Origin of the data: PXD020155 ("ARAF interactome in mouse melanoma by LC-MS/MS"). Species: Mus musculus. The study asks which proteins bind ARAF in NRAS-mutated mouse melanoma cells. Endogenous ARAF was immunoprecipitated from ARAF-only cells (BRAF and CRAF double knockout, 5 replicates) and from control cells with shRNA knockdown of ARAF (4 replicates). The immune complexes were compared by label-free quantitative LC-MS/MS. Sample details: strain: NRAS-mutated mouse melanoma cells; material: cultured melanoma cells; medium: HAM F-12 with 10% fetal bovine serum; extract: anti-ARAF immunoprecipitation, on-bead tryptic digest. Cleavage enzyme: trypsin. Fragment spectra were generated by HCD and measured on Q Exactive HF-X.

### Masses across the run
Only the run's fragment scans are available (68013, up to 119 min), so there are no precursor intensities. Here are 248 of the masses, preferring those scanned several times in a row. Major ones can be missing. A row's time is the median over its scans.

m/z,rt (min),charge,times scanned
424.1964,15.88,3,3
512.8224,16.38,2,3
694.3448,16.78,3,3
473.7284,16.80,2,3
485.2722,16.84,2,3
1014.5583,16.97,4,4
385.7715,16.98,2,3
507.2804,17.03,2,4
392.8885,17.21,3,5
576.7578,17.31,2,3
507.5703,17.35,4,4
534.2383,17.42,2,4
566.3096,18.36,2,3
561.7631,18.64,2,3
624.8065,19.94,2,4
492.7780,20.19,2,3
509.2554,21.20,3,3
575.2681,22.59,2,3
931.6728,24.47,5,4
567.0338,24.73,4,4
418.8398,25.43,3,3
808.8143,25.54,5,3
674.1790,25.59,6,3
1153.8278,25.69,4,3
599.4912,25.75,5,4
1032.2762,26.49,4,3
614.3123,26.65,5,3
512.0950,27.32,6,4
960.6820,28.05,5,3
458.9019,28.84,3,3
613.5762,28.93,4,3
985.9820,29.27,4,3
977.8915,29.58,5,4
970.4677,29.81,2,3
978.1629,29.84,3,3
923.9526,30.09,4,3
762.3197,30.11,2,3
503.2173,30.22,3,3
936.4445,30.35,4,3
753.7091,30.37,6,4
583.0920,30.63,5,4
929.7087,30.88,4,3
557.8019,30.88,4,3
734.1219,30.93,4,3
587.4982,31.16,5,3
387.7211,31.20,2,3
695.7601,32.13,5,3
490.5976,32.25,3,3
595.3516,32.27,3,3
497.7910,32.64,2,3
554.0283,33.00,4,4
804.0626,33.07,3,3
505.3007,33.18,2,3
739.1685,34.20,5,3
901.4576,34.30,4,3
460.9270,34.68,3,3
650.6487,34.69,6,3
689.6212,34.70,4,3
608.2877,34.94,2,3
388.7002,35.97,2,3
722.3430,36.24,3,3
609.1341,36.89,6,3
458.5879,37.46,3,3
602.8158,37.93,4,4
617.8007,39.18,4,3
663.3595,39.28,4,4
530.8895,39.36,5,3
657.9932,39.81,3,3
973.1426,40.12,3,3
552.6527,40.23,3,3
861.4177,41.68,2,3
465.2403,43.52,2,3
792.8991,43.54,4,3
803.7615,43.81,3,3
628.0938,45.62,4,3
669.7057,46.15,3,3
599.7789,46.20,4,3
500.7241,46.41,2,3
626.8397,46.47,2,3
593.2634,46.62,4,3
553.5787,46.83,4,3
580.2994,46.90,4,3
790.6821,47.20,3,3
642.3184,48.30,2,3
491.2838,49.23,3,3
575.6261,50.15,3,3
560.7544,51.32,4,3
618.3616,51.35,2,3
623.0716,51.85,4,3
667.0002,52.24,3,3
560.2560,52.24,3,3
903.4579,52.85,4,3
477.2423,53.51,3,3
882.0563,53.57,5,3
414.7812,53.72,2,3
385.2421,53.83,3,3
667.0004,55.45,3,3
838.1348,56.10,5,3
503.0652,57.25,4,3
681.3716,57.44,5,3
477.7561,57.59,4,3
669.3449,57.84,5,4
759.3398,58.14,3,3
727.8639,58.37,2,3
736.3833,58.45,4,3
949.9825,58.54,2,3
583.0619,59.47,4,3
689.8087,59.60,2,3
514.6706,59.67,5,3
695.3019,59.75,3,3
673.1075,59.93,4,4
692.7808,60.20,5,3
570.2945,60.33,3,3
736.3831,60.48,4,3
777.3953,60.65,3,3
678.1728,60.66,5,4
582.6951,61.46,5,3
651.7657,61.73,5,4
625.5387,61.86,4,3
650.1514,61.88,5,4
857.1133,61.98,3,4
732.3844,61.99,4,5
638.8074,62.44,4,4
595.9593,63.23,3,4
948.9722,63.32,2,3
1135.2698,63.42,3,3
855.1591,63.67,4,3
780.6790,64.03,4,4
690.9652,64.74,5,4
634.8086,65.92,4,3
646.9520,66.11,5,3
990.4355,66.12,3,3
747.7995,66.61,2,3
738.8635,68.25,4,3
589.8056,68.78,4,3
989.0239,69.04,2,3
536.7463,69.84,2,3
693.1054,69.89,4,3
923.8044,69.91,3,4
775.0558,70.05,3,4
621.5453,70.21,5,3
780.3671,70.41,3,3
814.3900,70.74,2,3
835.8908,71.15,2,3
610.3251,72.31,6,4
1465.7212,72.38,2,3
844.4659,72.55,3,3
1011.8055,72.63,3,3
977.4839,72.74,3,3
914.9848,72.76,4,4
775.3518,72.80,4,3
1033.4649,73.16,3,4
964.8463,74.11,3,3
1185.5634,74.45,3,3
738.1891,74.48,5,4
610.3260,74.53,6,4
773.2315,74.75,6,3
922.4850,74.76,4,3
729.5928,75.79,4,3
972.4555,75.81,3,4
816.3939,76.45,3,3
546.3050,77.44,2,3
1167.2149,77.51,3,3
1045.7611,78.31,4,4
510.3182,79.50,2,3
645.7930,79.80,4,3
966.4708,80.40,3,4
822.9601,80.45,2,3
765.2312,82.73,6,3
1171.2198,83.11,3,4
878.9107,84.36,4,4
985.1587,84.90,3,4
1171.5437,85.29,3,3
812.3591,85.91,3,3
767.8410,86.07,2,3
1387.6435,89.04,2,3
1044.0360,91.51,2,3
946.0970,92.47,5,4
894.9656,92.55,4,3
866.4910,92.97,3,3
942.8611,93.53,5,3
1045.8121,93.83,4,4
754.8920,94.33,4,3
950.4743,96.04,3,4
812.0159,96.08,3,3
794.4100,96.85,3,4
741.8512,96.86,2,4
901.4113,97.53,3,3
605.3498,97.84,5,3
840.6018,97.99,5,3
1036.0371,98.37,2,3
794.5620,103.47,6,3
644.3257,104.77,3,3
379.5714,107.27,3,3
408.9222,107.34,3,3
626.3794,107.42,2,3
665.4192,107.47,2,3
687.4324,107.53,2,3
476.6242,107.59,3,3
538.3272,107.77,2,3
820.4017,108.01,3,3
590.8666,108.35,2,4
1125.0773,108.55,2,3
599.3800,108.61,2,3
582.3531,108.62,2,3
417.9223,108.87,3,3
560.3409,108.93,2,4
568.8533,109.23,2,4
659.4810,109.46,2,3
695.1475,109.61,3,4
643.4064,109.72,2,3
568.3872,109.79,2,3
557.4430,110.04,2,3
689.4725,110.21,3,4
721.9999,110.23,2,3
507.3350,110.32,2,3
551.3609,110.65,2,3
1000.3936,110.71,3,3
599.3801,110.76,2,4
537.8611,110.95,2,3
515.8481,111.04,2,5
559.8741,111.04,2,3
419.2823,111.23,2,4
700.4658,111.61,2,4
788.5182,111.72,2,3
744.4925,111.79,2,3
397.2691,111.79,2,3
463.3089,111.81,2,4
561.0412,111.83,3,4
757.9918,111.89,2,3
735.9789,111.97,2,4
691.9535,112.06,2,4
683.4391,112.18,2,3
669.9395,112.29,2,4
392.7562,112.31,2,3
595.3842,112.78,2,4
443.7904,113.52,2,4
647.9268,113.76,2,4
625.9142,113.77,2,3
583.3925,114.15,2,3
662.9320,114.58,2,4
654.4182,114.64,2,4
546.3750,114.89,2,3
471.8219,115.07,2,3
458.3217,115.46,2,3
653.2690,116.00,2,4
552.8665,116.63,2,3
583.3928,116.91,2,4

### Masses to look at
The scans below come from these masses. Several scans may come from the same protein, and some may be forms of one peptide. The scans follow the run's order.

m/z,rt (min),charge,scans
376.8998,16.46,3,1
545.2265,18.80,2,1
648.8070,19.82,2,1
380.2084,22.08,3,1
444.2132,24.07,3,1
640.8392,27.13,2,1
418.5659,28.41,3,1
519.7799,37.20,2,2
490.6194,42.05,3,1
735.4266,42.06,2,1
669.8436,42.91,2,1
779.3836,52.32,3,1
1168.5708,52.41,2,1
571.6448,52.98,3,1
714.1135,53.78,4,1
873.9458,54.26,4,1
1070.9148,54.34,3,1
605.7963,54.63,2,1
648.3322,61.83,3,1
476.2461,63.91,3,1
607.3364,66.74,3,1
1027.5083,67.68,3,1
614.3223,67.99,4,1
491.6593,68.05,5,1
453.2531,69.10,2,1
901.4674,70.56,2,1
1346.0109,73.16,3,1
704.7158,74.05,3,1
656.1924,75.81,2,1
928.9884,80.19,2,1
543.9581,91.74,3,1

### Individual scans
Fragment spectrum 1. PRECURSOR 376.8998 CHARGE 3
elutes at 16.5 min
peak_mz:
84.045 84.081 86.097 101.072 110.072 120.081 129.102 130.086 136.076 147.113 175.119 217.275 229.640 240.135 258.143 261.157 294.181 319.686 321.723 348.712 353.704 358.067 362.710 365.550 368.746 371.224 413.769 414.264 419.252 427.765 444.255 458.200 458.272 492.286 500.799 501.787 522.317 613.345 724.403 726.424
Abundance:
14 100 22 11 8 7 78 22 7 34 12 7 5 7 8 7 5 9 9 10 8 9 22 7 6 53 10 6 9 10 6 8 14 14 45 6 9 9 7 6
Peak assignments: 147.113 y1, 444.255 y7++, 500.799 y8++, 371.224 b6++, 427.765 b7++, 129.102 y1-H2O, 130.086 y1-NH3, 258.143 y2-NH3, 492.286 y8-NH3++, 724.403 b6-NH3, 362.710 b6-NH3++, 419.252 b7-NH3++, 84.045 Q-NH3 immonium, 84.081 K-NH3 immonium, 86.097 L/I immonium, 101.072 Q immonium
Proposed peptides:
- KLRQSQLQK, 75%
- KLRQSQIQK, 25%

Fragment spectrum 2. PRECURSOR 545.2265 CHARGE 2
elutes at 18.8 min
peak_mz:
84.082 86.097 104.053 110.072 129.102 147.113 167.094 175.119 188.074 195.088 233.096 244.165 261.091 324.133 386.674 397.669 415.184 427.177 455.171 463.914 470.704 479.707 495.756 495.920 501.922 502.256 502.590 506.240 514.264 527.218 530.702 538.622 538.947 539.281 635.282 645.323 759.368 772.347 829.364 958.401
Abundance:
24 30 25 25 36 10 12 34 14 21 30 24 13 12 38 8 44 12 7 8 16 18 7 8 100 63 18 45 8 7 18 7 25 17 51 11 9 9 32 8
Peak assignments: 175.119 y1, 506.240 y4, 635.282 y5, 772.347 y6, 386.674 y6++, 829.364 y7, 415.184 y7++, 958.401 y8, 479.707 y8++, 261.091 b2, 455.171 b4, 470.704 y8-H2O++, 233.096 a2, 427.177 a4, 167.094 GH-CO internal, 195.088 GH internal, 324.133 EGH internal, 104.053 M immonium, 110.072 H immonium
Proposed peptides:
- MEGHEAMER, 99%

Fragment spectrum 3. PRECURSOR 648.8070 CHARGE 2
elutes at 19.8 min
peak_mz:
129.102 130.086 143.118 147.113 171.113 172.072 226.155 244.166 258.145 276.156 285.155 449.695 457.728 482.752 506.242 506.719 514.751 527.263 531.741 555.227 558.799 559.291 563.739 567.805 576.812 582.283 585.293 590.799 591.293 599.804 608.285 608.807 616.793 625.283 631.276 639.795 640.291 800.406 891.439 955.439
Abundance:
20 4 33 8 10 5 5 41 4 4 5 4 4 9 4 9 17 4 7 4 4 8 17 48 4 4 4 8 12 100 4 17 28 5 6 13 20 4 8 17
Peak assignments: 147.113 y1, 276.156 y2, 625.283 y5, 527.263 y10++, 129.102 y1-H2O, 130.086 y1-NH3, 258.145 y2-H2O, 891.439 y8-H2O, 639.795 precursor-H2O++, 640.291 precursor-NH3++
Proposed peptides:
- QDGSGVKGYEEK, 90%

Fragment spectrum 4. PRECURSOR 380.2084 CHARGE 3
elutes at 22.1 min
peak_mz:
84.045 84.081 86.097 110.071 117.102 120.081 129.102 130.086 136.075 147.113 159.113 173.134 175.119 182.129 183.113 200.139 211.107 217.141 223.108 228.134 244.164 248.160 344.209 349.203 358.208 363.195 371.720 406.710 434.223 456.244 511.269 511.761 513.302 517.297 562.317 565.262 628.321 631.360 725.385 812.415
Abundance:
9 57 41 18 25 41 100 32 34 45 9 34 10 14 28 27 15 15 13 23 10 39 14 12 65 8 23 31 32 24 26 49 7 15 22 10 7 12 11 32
Peak assignments: none
Proposed peptides: not identified

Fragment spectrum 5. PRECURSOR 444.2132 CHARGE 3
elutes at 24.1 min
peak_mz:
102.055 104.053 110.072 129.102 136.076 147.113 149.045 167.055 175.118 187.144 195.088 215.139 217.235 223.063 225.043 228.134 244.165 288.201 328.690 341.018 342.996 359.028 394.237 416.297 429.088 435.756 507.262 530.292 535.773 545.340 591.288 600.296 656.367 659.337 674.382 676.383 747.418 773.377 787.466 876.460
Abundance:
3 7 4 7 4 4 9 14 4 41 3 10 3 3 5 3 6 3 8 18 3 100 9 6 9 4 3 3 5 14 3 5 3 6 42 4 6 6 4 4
Compared with scan 2, this peptide measures about 241.18 Da heavier. Shifted by that mass, divided by the ion's charge: scan 2's y1 to 416.297 (y3 here), y4 to 747.418 (y6 here), y5 to 876.460 (y7 here), y6++ to 507.262 (y8++ here), y7++ to 535.773 (y9++ here).
Peak assignments: 147.113 y1, 416.297 y3, 545.340 y4, 676.383 y5, 747.418 y6, 876.460 y7, 507.262 y8++, 535.773 y9++, 600.296 y10++, 129.102 y1-H2O, 591.288 y10-H2O++, 102.055 E immonium, 104.053 M immonium, 110.072 H immonium
Proposed peptides:
- MEGHEAMERLK, 99%

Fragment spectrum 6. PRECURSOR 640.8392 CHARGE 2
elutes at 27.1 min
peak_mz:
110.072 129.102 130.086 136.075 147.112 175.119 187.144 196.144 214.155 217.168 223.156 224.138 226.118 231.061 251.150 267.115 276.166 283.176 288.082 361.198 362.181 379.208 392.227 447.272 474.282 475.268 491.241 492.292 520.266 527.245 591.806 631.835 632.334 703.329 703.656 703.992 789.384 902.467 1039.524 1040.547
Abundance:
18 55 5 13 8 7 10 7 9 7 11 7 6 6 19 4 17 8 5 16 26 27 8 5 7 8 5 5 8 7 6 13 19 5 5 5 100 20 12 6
Peak assignments: 175.119 y1, 789.384 y8, 902.467 y9, 1039.524 y10, 520.266 y10++, 379.208 b3, 492.292 b4, 224.138 b2-H2O, 361.198 b3-H2O, 362.181 b3-NH3, 474.282 b4-H2O, 475.268 b4-NH3, 214.155 a2, 631.835 precursor-H2O++, 223.156 IH-CO internal, 251.150 IH internal, 110.072 H immonium, 632.334 precursor-H2O++ 13C
Proposed peptides:
- QIHLPAQSGSSR, 90%

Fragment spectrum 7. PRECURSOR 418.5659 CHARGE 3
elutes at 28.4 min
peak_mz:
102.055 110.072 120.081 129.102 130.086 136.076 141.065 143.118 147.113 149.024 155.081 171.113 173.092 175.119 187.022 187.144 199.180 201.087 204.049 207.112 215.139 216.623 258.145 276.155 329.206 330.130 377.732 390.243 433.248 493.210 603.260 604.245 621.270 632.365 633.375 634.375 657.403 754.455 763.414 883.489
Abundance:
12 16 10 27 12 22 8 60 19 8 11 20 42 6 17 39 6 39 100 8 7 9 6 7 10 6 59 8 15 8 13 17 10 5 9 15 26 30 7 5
Peak assignments: 147.113 y1, 390.243 y3, 657.403 y6, 329.206 y6++, 754.455 y7, 377.732 y7++, 171.113 b2, 129.102 y1-H2O, 130.086 y1-NH3, 433.248 y8-H2O++, 143.118 a2, 330.130 AEE internal, 102.055 E immonium
Proposed peptides:
- AVAEEPPGLRSK, 99%

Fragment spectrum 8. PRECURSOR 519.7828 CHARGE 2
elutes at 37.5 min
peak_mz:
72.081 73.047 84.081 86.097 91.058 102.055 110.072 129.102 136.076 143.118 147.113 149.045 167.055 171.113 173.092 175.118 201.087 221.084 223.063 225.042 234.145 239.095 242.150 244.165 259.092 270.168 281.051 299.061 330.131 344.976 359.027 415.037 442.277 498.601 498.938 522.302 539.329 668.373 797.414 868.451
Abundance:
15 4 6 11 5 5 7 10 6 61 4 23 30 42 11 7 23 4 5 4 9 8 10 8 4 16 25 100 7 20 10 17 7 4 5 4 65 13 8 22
Relative to scan 7, the neutral mass is about 215.12 Da lighter. Recurring here: scan 7's b2. Shifted by that mass, divided by the ion's charge: that scan's y3 to 175.118 (y1 here), y6 to 442.277 (y4 here), y7 to 539.329 (y5 here), y7++ to 270.168 (y5++ here).
Peak assignments: 175.118 y1, 442.277 y4, 539.329 y5, 270.168 y5++, 668.373 y6, 797.414 y7, 868.451 y8, 171.113 b2, 242.150 b3, 522.302 y5-NH3, 143.118 a2, 173.092 AE-CO internal, 201.087 AE internal, 259.092 EE internal, 330.131 AEE internal, 72.081 V immonium, 86.097 L/I immonium, 102.055 E immonium
Proposed peptides:
- AVAEEPPGLR, 99%

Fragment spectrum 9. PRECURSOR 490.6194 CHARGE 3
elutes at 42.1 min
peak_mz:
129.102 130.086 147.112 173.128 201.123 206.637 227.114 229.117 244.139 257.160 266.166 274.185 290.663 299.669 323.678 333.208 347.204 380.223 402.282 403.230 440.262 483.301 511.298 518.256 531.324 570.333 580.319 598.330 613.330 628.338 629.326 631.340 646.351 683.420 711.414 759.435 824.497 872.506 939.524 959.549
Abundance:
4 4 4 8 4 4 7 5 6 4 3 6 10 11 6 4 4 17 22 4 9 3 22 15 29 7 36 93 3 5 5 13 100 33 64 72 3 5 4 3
Peak assignments: 147.112 y1, 402.282 y3, 531.324 y4, 266.166 y4++, 646.351 y5, 323.678 y5++, 759.435 y6, 380.223 y6++, 959.549 y8, 244.139 b2, 440.262 b4, 511.298 b5, 598.330 b6, 299.669 b6++, 711.414 b7, 824.497 b8, 939.524 b9, 129.102 y1-H2O, 130.086 y1-NH3, 257.160 y4-H2O++, 628.338 y5-H2O, 629.326 y5-NH3, 227.114 b2-NH3, 580.319 b6-H2O, 290.663 b6-H2O++, 347.204 b7-H2O++, 483.301 a5, 570.333 a6, 683.420 a7, 173.128 SI-CO internal, 201.123 SI internal, 229.117 LD internal
Proposed peptides:
- SRPVASILDEVRK, 99%

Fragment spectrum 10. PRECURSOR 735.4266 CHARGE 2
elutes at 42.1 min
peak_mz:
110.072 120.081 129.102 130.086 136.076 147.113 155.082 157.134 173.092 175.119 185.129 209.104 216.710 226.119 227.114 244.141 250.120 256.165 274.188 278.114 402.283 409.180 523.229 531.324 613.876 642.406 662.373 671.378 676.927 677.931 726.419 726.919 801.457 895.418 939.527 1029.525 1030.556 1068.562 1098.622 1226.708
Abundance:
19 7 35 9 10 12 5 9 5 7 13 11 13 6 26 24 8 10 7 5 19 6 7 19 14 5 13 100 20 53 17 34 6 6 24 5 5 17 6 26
Same neutral mass as scan 9, in a different charge state and at about the same time. Recurring here: that scan's b2, b9, y1, y3 and y4.
Peak assignments: 147.113 y1, 402.283 y3, 531.324 y4, 1226.708 y11, 244.141 b2, 939.527 b9, 1068.562 b10, 662.373 b12++, 129.102 y1-H2O, 130.086 y1-NH3, 227.114 b2-NH3, 726.419 precursor-H2O++, 726.919 precursor-NH3++
Proposed peptides:
- SRPVASILDEVRK, 90%

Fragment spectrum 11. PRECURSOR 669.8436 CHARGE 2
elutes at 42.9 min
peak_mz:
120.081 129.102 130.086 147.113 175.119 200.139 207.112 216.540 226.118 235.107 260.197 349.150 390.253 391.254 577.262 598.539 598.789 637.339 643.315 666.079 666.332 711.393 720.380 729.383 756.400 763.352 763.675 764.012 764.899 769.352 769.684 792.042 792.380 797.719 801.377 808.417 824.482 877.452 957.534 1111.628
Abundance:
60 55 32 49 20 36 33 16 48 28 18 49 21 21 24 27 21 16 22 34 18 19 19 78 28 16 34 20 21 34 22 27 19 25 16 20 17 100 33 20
Peak assignments: 147.113 y1, 877.452 y7, 235.107 b2, 349.150 b3, 129.102 y1-H2O, 130.086 y1-NH3, 207.112 a2, 120.081 F immonium
Proposed peptides:
- SFNLPYQDARK, 90%

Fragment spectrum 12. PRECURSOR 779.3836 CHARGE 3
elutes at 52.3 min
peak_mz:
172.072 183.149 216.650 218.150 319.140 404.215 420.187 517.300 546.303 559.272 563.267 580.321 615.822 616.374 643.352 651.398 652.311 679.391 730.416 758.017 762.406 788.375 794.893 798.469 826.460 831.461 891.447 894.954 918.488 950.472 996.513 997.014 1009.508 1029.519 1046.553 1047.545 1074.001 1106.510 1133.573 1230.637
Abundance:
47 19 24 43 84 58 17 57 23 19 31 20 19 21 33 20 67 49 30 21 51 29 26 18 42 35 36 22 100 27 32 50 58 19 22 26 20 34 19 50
Peak assignments: 218.150 y2, 404.215 y4, 517.300 y5, 616.374 y6, 730.416 y7, 831.461 y8, 918.488 y9, 1046.553 y10, 1133.573 y11, 1230.637 y12, 615.822 y12++, 794.893 y15++, 894.954 y17++, 1009.508 y19++, 172.072 b2, 319.140 b3, 420.187 b4, 1106.510 b10, 1029.519 y10-NH3, 950.472 y18-NH3++
Proposed peptides:
- NGFTQSLKDDPSQSTNVLGEAK, 75%

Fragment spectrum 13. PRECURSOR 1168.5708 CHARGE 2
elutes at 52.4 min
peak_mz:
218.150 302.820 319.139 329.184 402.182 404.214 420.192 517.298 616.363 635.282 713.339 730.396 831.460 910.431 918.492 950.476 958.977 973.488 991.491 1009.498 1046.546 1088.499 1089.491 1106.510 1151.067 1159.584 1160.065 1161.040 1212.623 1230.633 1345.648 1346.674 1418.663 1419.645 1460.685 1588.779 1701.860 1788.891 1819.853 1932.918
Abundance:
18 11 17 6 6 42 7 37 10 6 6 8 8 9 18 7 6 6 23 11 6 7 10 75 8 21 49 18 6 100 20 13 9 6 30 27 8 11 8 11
Peak assignments: 218.150 y2, 404.214 y4, 517.298 y5, 616.363 y6, 730.396 y7, 831.460 y8, 918.492 y9, 1046.546 y10, 1230.633 y12, 1345.648 y13, 1460.685 y14, 1588.779 y15, 1701.860 y16, 1788.891 y17, 958.977 y18++, 1009.498 y19++, 319.139 b3, 420.192 b4, 635.282 b6, 991.491 b9, 1106.510 b10, 1418.663 b13, 1819.853 b17, 910.431 b17++, 1932.918 b18, 329.184 y3-H2O, 1212.623 y12-H2O, 950.476 y18-NH3++, 402.182 b4-H2O, 973.488 b9-H2O, 1088.499 b10-H2O, 1089.491 b10-NH3, 1159.584 precursor-H2O++, 1160.065 precursor-NH3++
Proposed peptides:
- NGFTQSLKDDPSQSTNVLGEAK, 75%

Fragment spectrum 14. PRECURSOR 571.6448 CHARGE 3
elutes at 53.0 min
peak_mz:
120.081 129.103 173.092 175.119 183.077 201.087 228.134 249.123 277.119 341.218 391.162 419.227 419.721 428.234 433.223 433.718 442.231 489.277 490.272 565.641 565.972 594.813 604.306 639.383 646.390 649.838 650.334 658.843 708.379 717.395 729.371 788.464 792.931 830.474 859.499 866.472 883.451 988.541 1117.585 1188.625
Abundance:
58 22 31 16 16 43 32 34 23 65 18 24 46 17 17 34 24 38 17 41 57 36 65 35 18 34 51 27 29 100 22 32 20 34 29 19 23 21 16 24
Peak assignments: 175.119 y1, 489.277 y4, 604.306 y5, 717.395 y6, 830.474 y7, 792.931 y14++, 883.451 b8, 442.231 b8++, 729.371 b7-NH3, 433.223 b8-H2O++, 433.718 b8-NH3++, 565.641 precursor-H2O+++, 565.972 precursor-NH3+++, 228.134 QV internal, 120.081 F immonium
Proposed peptides:
- QGGLRFSHLLDQVSR, 90%
Another precursor seems to contribute: EAVVQAEEAAAEITRK, 3+, precursor 572.30. Ions: 201.087 b2, 646.390 y5, 788.464 y7, 859.499 y8, 988.541 y9, 1117.585 y10, 1188.625 y11

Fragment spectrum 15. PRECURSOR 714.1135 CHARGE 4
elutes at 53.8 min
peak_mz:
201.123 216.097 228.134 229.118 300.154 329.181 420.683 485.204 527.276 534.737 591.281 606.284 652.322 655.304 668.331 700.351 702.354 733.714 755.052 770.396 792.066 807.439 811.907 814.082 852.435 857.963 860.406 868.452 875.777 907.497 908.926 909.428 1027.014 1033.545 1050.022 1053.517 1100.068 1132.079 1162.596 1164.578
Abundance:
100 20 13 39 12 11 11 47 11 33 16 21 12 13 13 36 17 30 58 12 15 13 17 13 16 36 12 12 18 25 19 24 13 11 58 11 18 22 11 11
Peak assignments: 1053.517 y10, 811.907 y15++, 868.452 y16++, 1050.022 y19++, 700.351 y19+++, 814.082 y22+++, 875.777 y24+++, 229.118 b2, 300.154 b3, 527.276 b5, 852.435 b8, 201.123 a2
Proposed peptides:
- DLANLEVPHELPTKQDGSGVKGYEEK, 90%

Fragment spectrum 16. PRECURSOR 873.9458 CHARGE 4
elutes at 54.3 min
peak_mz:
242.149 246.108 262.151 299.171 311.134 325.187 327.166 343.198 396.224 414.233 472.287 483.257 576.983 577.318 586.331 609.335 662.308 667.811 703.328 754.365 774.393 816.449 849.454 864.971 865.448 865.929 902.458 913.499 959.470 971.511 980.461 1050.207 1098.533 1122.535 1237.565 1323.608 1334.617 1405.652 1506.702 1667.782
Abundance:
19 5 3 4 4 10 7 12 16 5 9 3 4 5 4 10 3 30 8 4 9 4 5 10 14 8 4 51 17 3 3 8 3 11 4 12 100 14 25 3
Peak assignments: 586.331 y10++, 816.449 y14++, 864.971 y15++, 576.983 y15+++, 913.499 y16++, 609.335 y16+++, 1050.207 y28+++, 246.108 b3, 1098.533 b11, 1667.782 b16, 577.318 y10-H2O++, 327.166 b4-H2O, 325.187 VPQ internal, 483.257 PQEK internal
Proposed peptides:
- SASVPQEKPSSPEVEDPPPYLSGDELLGRQRK, 60%
Another precursor seems to contribute: LQTAPDYGQGMNPISR, 2+, precursor 874.43. Ions: 242.149 b2, 262.151 y2, 343.198 b3, 414.233 b4, 472.287 y4, 774.393 y7, 959.470 y9, 1122.535 y10, 1237.565 y11, 1334.617 y12, 1405.652 y13, 1506.702 y14

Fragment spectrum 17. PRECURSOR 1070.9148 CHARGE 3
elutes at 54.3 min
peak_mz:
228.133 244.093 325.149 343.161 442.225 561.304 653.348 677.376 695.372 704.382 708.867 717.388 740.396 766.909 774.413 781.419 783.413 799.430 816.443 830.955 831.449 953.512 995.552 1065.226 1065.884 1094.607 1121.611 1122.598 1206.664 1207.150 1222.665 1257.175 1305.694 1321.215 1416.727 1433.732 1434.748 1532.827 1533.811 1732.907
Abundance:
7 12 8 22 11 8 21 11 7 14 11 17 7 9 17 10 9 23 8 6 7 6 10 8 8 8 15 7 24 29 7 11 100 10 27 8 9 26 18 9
Peak assignments: 717.388 y7, 816.443 y8, 953.512 y9, 1121.611 y11, 561.304 y11++, 1305.694 y13, 653.348 y13++, 1433.732 y14, 1532.827 y15, 766.909 y15++, 1732.907 y17, 1206.664 y24++, 1257.175 y25++, 1321.215 y26++, 244.093 b2, 343.161 b3, 442.225 b4, 799.430 b7, 995.552 b9, 1094.607 b10, 1222.665 b11, 704.382 b13++, 783.413 b15++, 1416.727 y14-NH3, 708.867 y14-NH3++, 325.149 b3-H2O, 781.419 b7-H2O, 695.372 b13-H2O++, 774.413 b15-H2O++, 830.955 b16-H2O++, 831.449 b16-NH3++, 1065.226 precursor-NH3+++, 228.133 VQ internal
Proposed peptides:
- ENVVQKTPVVQNAASIVQPSPAHVGQQGLSK, 99%

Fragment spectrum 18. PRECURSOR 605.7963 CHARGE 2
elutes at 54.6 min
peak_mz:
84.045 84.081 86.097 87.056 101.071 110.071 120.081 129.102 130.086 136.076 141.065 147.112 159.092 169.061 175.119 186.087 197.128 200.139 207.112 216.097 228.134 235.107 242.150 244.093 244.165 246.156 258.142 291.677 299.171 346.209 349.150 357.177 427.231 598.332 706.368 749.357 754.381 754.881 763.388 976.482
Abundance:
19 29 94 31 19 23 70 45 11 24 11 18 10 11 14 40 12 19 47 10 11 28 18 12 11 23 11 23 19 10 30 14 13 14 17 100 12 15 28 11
Compared with scan 11, this peptide measures about 128.09 Da lighter. The peaks in common include scan 11's b2 and b3. Moved by the same mass: that scan's y7 to 749.357 (y6 here).
Peak assignments: 175.119 y1, 246.156 y2, 749.357 y6, 976.482 y8, 235.107 b2, 349.150 b3, 207.112 a2, 200.139 NL-CO internal, 216.097 QD-CO internal, 228.134 NL internal, 244.093 QD internal, 84.045 Q-NH3 immonium, 86.097 L/I immonium, 87.056 N immonium, 101.071 Q immonium, 120.081 F immonium, 136.076 Y immonium
Proposed peptides:
- SFNLPYQDAR, 99%

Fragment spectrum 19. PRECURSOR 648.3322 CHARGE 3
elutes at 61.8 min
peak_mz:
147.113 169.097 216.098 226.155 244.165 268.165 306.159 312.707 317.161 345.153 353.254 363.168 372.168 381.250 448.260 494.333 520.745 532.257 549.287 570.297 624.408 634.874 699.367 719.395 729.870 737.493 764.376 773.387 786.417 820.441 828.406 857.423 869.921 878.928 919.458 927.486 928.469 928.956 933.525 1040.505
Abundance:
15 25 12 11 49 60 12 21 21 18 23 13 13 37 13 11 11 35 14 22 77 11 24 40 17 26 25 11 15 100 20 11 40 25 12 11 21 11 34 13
Peak assignments: 306.159 y2, 532.257 y4, 729.870 y12++, 786.417 y13++, 570.297 y14+++, 372.168 b3
Proposed peptides:
- FSHLLDQVSRIDPEMR, 90%

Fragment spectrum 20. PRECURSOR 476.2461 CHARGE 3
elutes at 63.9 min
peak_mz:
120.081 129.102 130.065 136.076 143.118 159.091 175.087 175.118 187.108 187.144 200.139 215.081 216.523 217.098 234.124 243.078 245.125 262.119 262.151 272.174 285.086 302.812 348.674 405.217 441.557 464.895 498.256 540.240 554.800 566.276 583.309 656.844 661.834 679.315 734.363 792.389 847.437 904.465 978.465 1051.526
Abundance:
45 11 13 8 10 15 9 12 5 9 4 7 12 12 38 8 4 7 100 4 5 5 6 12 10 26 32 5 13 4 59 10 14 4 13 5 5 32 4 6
Peak assignments: 175.118 y1, 262.151 y2, 540.240 y4, 348.674 y5++, 405.217 y6++, 498.256 y7++, 554.800 y8++, 583.309 y9++, 656.844 y10++, 262.119 b2, 245.125 y2-NH3, 679.315 y5-NH3, 234.124 a2, 120.081 F immonium, 136.076 Y immonium, 159.091 W immonium
Proposed peptides:
- NFGIWLRYDSR, 99%

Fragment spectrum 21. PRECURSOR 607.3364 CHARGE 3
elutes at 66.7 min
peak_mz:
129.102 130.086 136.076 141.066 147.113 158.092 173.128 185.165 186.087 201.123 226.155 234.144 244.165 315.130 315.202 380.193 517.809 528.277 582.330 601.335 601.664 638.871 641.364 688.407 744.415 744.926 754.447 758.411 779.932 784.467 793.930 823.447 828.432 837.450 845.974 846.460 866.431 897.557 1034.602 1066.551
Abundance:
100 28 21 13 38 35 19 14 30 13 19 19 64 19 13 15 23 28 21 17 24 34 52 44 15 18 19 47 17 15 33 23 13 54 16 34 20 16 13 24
Peak assignments: 147.113 y1, 234.144 y2, 866.431 y7, 1066.551 y9, 528.277 b4, 641.364 b5, 754.447 b6, 758.411 b12++, 793.930 b13++, 837.450 b14++, 129.102 y1-H2O, 130.086 y1-NH3, 823.447 y14-H2O++, 828.432 b14-H2O++, 601.335 precursor-H2O+++, 601.664 precursor-NH3+++, 173.128 TV-CO internal, 201.123 TV internal
Proposed peptides:
- RLEELITVFREEASK, 99%

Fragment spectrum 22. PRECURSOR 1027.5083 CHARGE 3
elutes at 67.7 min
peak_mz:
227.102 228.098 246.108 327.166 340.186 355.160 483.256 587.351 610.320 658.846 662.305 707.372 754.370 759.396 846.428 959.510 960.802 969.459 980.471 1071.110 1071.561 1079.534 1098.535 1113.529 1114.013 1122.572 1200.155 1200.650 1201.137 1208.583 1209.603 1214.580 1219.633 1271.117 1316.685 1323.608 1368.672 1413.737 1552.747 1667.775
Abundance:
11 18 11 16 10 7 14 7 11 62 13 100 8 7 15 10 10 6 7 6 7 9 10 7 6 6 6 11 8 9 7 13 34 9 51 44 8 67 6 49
Peak assignments: 587.351 y5, 759.396 y7, 846.428 y8, 959.510 y9, 1122.572 y10, 1219.633 y11, 610.320 y11++, 1316.685 y12, 658.846 y12++, 1413.737 y13, 707.372 y13++, 246.108 b3, 1098.535 b11, 1552.747 b15, 1667.775 b16, 228.098 b3-H2O, 327.166 b4-H2O, 227.102 PE internal, 355.160 PQE internal, 483.256 PQEK internal
Proposed peptides:
- SASVPQEKPSSPEVEDPPPYLSGDELLGR, 90%

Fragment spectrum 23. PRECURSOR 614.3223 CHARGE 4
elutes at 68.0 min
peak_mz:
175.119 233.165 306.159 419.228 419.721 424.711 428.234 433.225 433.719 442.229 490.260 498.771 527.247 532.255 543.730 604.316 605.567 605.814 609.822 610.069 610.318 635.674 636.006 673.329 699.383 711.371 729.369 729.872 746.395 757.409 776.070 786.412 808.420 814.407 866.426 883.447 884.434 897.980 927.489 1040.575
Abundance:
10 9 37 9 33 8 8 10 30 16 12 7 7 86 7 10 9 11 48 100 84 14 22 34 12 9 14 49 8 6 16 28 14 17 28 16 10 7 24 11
Compared with scan 19, the neutral mass is about 511.29 Da heavier. Recurring here: scan 19's y2, y4, y12++ and y13++. Shifted by that mass: scan 19's b3 to 883.447 (b8 here).
Peak assignments: 175.119 y1, 306.159 y2, 532.255 y4, 673.329 y11++, 729.872 y12++, 786.412 y13++, 776.070 y20+++, 746.395 b7, 883.447 b8, 442.229 b8++, 498.771 b9++, 729.369 b7-NH3, 866.426 b8-NH3, 433.225 b8-H2O++, 433.719 b8-NH3++, 490.260 b9-NH3++, 604.316 b11-NH3++, 609.822 precursor-H2O++++, 610.069 precursor-NH3++++, 610.318 precursor-NH3++++ 13C
Proposed peptides:
- QGGLRFSHLLDQVSRIDPEMR, 90%

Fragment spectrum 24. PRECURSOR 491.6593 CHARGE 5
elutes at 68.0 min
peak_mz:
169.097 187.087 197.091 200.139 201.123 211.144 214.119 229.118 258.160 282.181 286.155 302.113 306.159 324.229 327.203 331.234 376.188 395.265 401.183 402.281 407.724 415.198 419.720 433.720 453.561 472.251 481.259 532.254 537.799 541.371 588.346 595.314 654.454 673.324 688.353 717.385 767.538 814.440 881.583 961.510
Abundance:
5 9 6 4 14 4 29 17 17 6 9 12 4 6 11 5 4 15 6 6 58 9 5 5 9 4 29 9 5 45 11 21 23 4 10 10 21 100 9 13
The same neutral mass as scan 23, at another charge and at about the same time. Shared peaks include scan 23's y2, y4 and y11++.
Peak assignments: 306.159 y2, 532.254 y4, 673.324 y11++, 433.720 b8-NH3++, 717.385 b13-H2O++
Proposed peptides:
- QGGLRFSHLLDQVSRIDPEMR, 60%
Another precursor seems to contribute: VWDLFPEADKVR, 3+, precursor 492.26. Ions: 286.155 b2, 401.183 b3, 402.281 y3, 588.346 y5, 814.440 y7, 961.510 y8

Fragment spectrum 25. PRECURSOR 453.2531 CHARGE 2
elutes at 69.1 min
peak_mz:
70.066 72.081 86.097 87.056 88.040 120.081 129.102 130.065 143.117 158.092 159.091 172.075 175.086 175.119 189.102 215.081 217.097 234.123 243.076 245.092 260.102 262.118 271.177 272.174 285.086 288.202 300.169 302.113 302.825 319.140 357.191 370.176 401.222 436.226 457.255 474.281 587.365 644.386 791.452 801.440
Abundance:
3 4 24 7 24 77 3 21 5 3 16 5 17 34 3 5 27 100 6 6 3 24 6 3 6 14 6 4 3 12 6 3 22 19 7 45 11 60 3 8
Peak assignments: 175.119 y1, 288.202 y2, 474.281 y3, 587.365 y4, 644.386 y5, 791.452 y6, 262.118 b2, 319.140 b3, 158.092 y1-NH3, 271.177 y2-NH3, 457.255 y3-NH3, 245.092 b2-NH3, 302.113 b3-NH3, 87.056 a1, 234.123 a2, 272.174 IW-CO internal, 300.169 IW internal, 357.191 GIW internal, 86.097 L/I immonium, 120.081 F immonium, 159.091 W immonium
Proposed peptides:
- NFGIWLR, 99%

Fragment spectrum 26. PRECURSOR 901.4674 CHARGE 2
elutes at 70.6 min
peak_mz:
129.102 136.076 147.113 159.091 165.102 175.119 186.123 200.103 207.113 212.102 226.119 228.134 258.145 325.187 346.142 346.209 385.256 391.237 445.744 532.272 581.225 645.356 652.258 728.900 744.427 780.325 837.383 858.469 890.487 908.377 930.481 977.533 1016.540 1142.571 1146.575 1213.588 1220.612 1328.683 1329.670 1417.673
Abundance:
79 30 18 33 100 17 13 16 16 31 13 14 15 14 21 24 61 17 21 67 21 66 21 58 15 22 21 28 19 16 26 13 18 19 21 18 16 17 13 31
Peak assignments: 175.119 y1, 385.256 y3, 890.487 y7, 728.900 y13++, 346.142 b3, 1417.673 b13, 1142.571 y10-NH3, 1213.588 y11-NH3, 226.119 AGP internal, 136.076 Y immonium
Proposed peptides:
- MVDLLAGPDAYRDLPR, 90%

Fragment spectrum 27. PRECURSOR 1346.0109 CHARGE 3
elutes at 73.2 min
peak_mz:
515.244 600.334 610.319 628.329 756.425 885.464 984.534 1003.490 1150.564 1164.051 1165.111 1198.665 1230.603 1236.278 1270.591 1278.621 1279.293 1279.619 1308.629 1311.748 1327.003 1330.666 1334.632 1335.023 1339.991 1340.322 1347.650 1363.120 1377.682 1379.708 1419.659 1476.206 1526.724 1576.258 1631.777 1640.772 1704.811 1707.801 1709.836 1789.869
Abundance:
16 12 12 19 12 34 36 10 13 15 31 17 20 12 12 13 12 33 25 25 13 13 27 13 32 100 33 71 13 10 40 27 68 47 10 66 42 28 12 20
Peak assignments: 1003.490 y10, 1150.564 y11, 1278.621 y12, 1377.682 y13, 1707.801 y16, 1164.051 y21++, 1270.591 y23++, 1334.632 y24++, 1363.120 y25++, 1419.659 y26++, 1476.206 y27++, 1526.724 y28++, 1576.258 y29++, 1640.772 y30++, 1789.869 y33++, 1236.278 y34+++, 1279.293 y35+++, 515.244 b5, 628.329 b6, 756.425 b7, 885.464 b8, 984.534 b9, 1198.665 b11, 1311.748 b12, 1165.111 b21++, 1379.708 b25++, 1631.777 y30-H2O++, 610.319 b6-H2O, 600.334 a6, 1339.991 precursor-H2O+++, 1340.322 precursor-NH3+++, 1279.619 y35+++ 13C
Proposed peptides:
- LSEQGLKEVTLLGQNVNSFRDNSEVQFNNAGSANLSR, 90%

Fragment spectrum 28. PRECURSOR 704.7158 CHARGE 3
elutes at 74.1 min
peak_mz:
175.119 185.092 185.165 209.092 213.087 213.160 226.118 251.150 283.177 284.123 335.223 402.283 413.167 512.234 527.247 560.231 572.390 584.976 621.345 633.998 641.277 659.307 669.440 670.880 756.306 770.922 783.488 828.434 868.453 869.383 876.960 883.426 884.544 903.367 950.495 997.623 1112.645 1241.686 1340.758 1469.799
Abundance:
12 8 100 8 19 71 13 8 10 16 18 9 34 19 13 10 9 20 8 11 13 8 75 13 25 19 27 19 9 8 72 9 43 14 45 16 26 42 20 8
Peak assignments: 175.119 y1, 402.283 y3, 572.390 y5, 669.440 y6, 335.223 y6++, 783.488 y7, 997.623 y9, 1112.645 y10, 1241.686 y11, 621.345 y11++, 1340.758 y12, 670.880 y12++, 1469.799 y13, 770.922 y14++, 828.434 y15++, 876.960 y16++, 584.976 y16+++, 950.495 y17++, 633.998 y17+++, 213.160 b2, 868.453 y16-NH3++, 185.165 a2, 185.092 PD-CO internal, 213.087 PD internal, 284.123 PDA internal, 413.167 PDAE internal, 512.234 PDAEV internal, 641.277 PDAEVE internal
Proposed peptides:
- VIFPDAEVEDITNPGLKVR, 99%

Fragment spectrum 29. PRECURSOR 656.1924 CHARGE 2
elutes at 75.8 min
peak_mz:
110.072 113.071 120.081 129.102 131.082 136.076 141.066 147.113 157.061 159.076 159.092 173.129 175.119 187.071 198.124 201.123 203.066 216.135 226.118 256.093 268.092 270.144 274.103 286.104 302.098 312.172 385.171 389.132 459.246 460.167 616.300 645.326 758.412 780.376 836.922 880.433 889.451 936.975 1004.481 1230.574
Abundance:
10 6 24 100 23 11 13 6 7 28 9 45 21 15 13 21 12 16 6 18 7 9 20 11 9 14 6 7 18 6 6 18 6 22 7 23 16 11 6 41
Peak assignments: none
Proposed peptides: unassigned
A peptide near this m/z would explain some peaks: ASDADSTVLSIGGSKPEDMLWFHR, 4+, precursor 655.57. Ions: 159.076 b2, 175.119 y1, 274.103 b3, 459.246 y3, 460.167 b5, 645.326 y4, 758.412 y5, 889.451 y6, 1004.481 y7, 1230.574 y9

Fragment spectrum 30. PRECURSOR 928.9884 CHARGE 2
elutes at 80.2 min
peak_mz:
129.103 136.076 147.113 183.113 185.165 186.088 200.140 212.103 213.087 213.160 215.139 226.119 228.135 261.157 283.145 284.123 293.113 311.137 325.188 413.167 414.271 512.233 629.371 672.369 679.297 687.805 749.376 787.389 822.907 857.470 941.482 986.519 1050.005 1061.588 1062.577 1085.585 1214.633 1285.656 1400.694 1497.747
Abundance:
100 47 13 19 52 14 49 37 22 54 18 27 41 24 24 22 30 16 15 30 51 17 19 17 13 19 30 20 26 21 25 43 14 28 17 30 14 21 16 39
Relative to scan 28, this peptide measures about 255.16 Da lighter. Shared peaks include that scan's b2. Shifted by that mass: that scan's y6 to 414.271 (y4 here), y10 to 857.470 (y8 here), y11 to 986.519 (y9 here), y12 to 1085.585 (y10 here), y13 to 1214.633 (y11 here).
Peak assignments: 147.113 y1, 414.271 y4, 629.371 y6, 857.470 y8, 986.519 y9, 1085.585 y10, 1214.633 y11, 1285.656 y12, 1400.694 y13, 1497.747 y14, 749.376 y14++, 822.907 y15++, 213.160 b2, 129.103 y1-H2O, 185.165 a2, 284.123 PDA internal, 413.167 PDAE internal, 512.233 PDAEV internal
Proposed peptides:
- VIFPDAEVEDITNPGLK, 99%

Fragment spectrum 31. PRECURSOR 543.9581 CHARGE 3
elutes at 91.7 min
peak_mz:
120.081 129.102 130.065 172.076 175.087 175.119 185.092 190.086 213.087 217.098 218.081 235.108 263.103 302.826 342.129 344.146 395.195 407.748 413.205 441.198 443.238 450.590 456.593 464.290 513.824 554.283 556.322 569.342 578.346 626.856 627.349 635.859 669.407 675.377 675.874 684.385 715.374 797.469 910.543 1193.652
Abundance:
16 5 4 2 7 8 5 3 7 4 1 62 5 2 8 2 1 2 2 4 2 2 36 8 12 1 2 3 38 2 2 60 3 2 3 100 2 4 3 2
Peak assignments: 175.119 y1, 407.748 y6++, 464.290 y7++, 513.824 y8++, 578.346 y9++, 635.859 y10++, 684.385 y11++, 456.593 y11+++, 263.103 b2, 443.238 y3-NH3, 556.322 y4-NH3, 669.407 y5-NH3, 797.469 y6-NH3, 910.543 y7-NH3, 569.342 y9-H2O++, 626.856 y10-H2O++, 627.349 y10-NH3++, 675.377 y11-H2O++, 675.874 y11-NH3++, 235.108 a2, 185.092 PD-CO internal, 213.087 PD internal, 342.129 PDE internal, 344.146 DEV internal, 441.198 PDEV internal, 554.283 PDEVL internal, 120.081 F immonium
Proposed peptides:
- DFPDEVLQLIRER, 99%

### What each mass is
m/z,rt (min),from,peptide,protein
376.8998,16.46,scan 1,KLRQSQLQK (I or L uncertain),Gatad2b (or a close relative)
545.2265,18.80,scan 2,MEGHEAMER,Gatad2b
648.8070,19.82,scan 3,QDGSGVKGYEEK,Gatad2b
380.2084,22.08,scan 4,unknown,-
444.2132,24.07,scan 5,MEGHEAMERLK,Gatad2b
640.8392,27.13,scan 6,QIHLPAQSGSSR,Cdk5rap1
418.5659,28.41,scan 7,AVAEEPPGLRSK,Abcf1
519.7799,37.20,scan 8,AVAEEPPGLR,Abcf1
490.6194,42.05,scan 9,SRPVASILDEVRK,Cdk5rap1
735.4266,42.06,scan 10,SRPVASILDEVRK,Cdk5rap1
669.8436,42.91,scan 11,SFNLPYQDARK,Abcf1
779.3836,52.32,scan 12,NGFTQSLKDDPSQSTNVLGEAK (uncertain),-
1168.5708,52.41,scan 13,NGFTQSLKDDPSQSTNVLGEAK (uncertain),-
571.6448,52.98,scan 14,QGGLRFSHLLDQVSR,Cdk5rap1
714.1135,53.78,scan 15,DLANLEVPHELPTKQDGSGVKGYEEK,Gatad2b
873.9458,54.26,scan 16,SASVPQEKPSSPEVEDPPPYLSGDELLGRQRK (uncertain),"Cdk5rap1, if the peptide is right"
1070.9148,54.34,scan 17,ENVVQKTPVVQNAASIVQPSPAHVGQQGLSK,Gatad2b
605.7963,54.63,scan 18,SFNLPYQDAR,Abcf1
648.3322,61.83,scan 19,FSHLLDQVSRIDPEMR,Cdk5rap1
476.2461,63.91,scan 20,NFGIWLRYDSR,Rpl18a
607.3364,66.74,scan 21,RLEELITVFREEASK,Cdk5rap1
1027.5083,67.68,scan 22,SASVPQEKPSSPEVEDPPPYLSGDELLGR,Cdk5rap1
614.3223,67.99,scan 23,QGGLRFSHLLDQVSRIDPEMR,Cdk5rap1
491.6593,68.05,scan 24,QGGLRFSHLLDQVSRIDPEMR (uncertain),"Cdk5rap1, if the peptide is right"
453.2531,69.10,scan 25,NFGIWLR,Rpl18a
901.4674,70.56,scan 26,MVDLLAGPDAYRDLPR,Cdk5rap1
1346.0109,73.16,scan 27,LSEQGLKEVTLLGQNVNSFRDNSEVQFNNAGSANLSR,Cdk5rap1
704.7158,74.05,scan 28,VIFPDAEVEDITNPGLKVR,Cdk5rap1
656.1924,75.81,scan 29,unknown,-
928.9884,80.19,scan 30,VIFPDAEVEDITNPGLK,Cdk5rap1
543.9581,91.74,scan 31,DFPDEVLQLIRER,Cdk5rap1

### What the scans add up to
- Scans 1, 2, 3, 5, 15 and 17: 6 peptides of Transcriptional repressor p66-beta (Gatad2b, Q8VHR5). These scans cover residues 34-44, 53-78 and 186-225 of its 594 residues. 1 of the peptides could also come from a close relative.
- Scans 6, 9, 10, 14, 19, 21, 22, 23, 26, 27, 28, 30 and 31: 12 peptides of Mitochondrial tRNA methylthiotransferase CDK5RAP1 (Cdk5rap1, Q8BTW8). These scans cover residues 69-97, 197-212, 275-324, 334-354, 364-376, 382-393, 483-497 and 532-550 of its 588 residues. Scans 16 and 24 may belong here too.
- Scans 7, 8, 11 and 18: 4 peptides of ATP-binding cassette sub-family F member 1 (Abcf1, Q6P542). These scans cover residues 163-174 and 706-716 of its 837 residues.
- Scans 20 and 25: 2 peptides of Large ribosomal subunit protein eL20 (Rpl18a, P62717). These scans cover residues 77-87 of its 176 residues.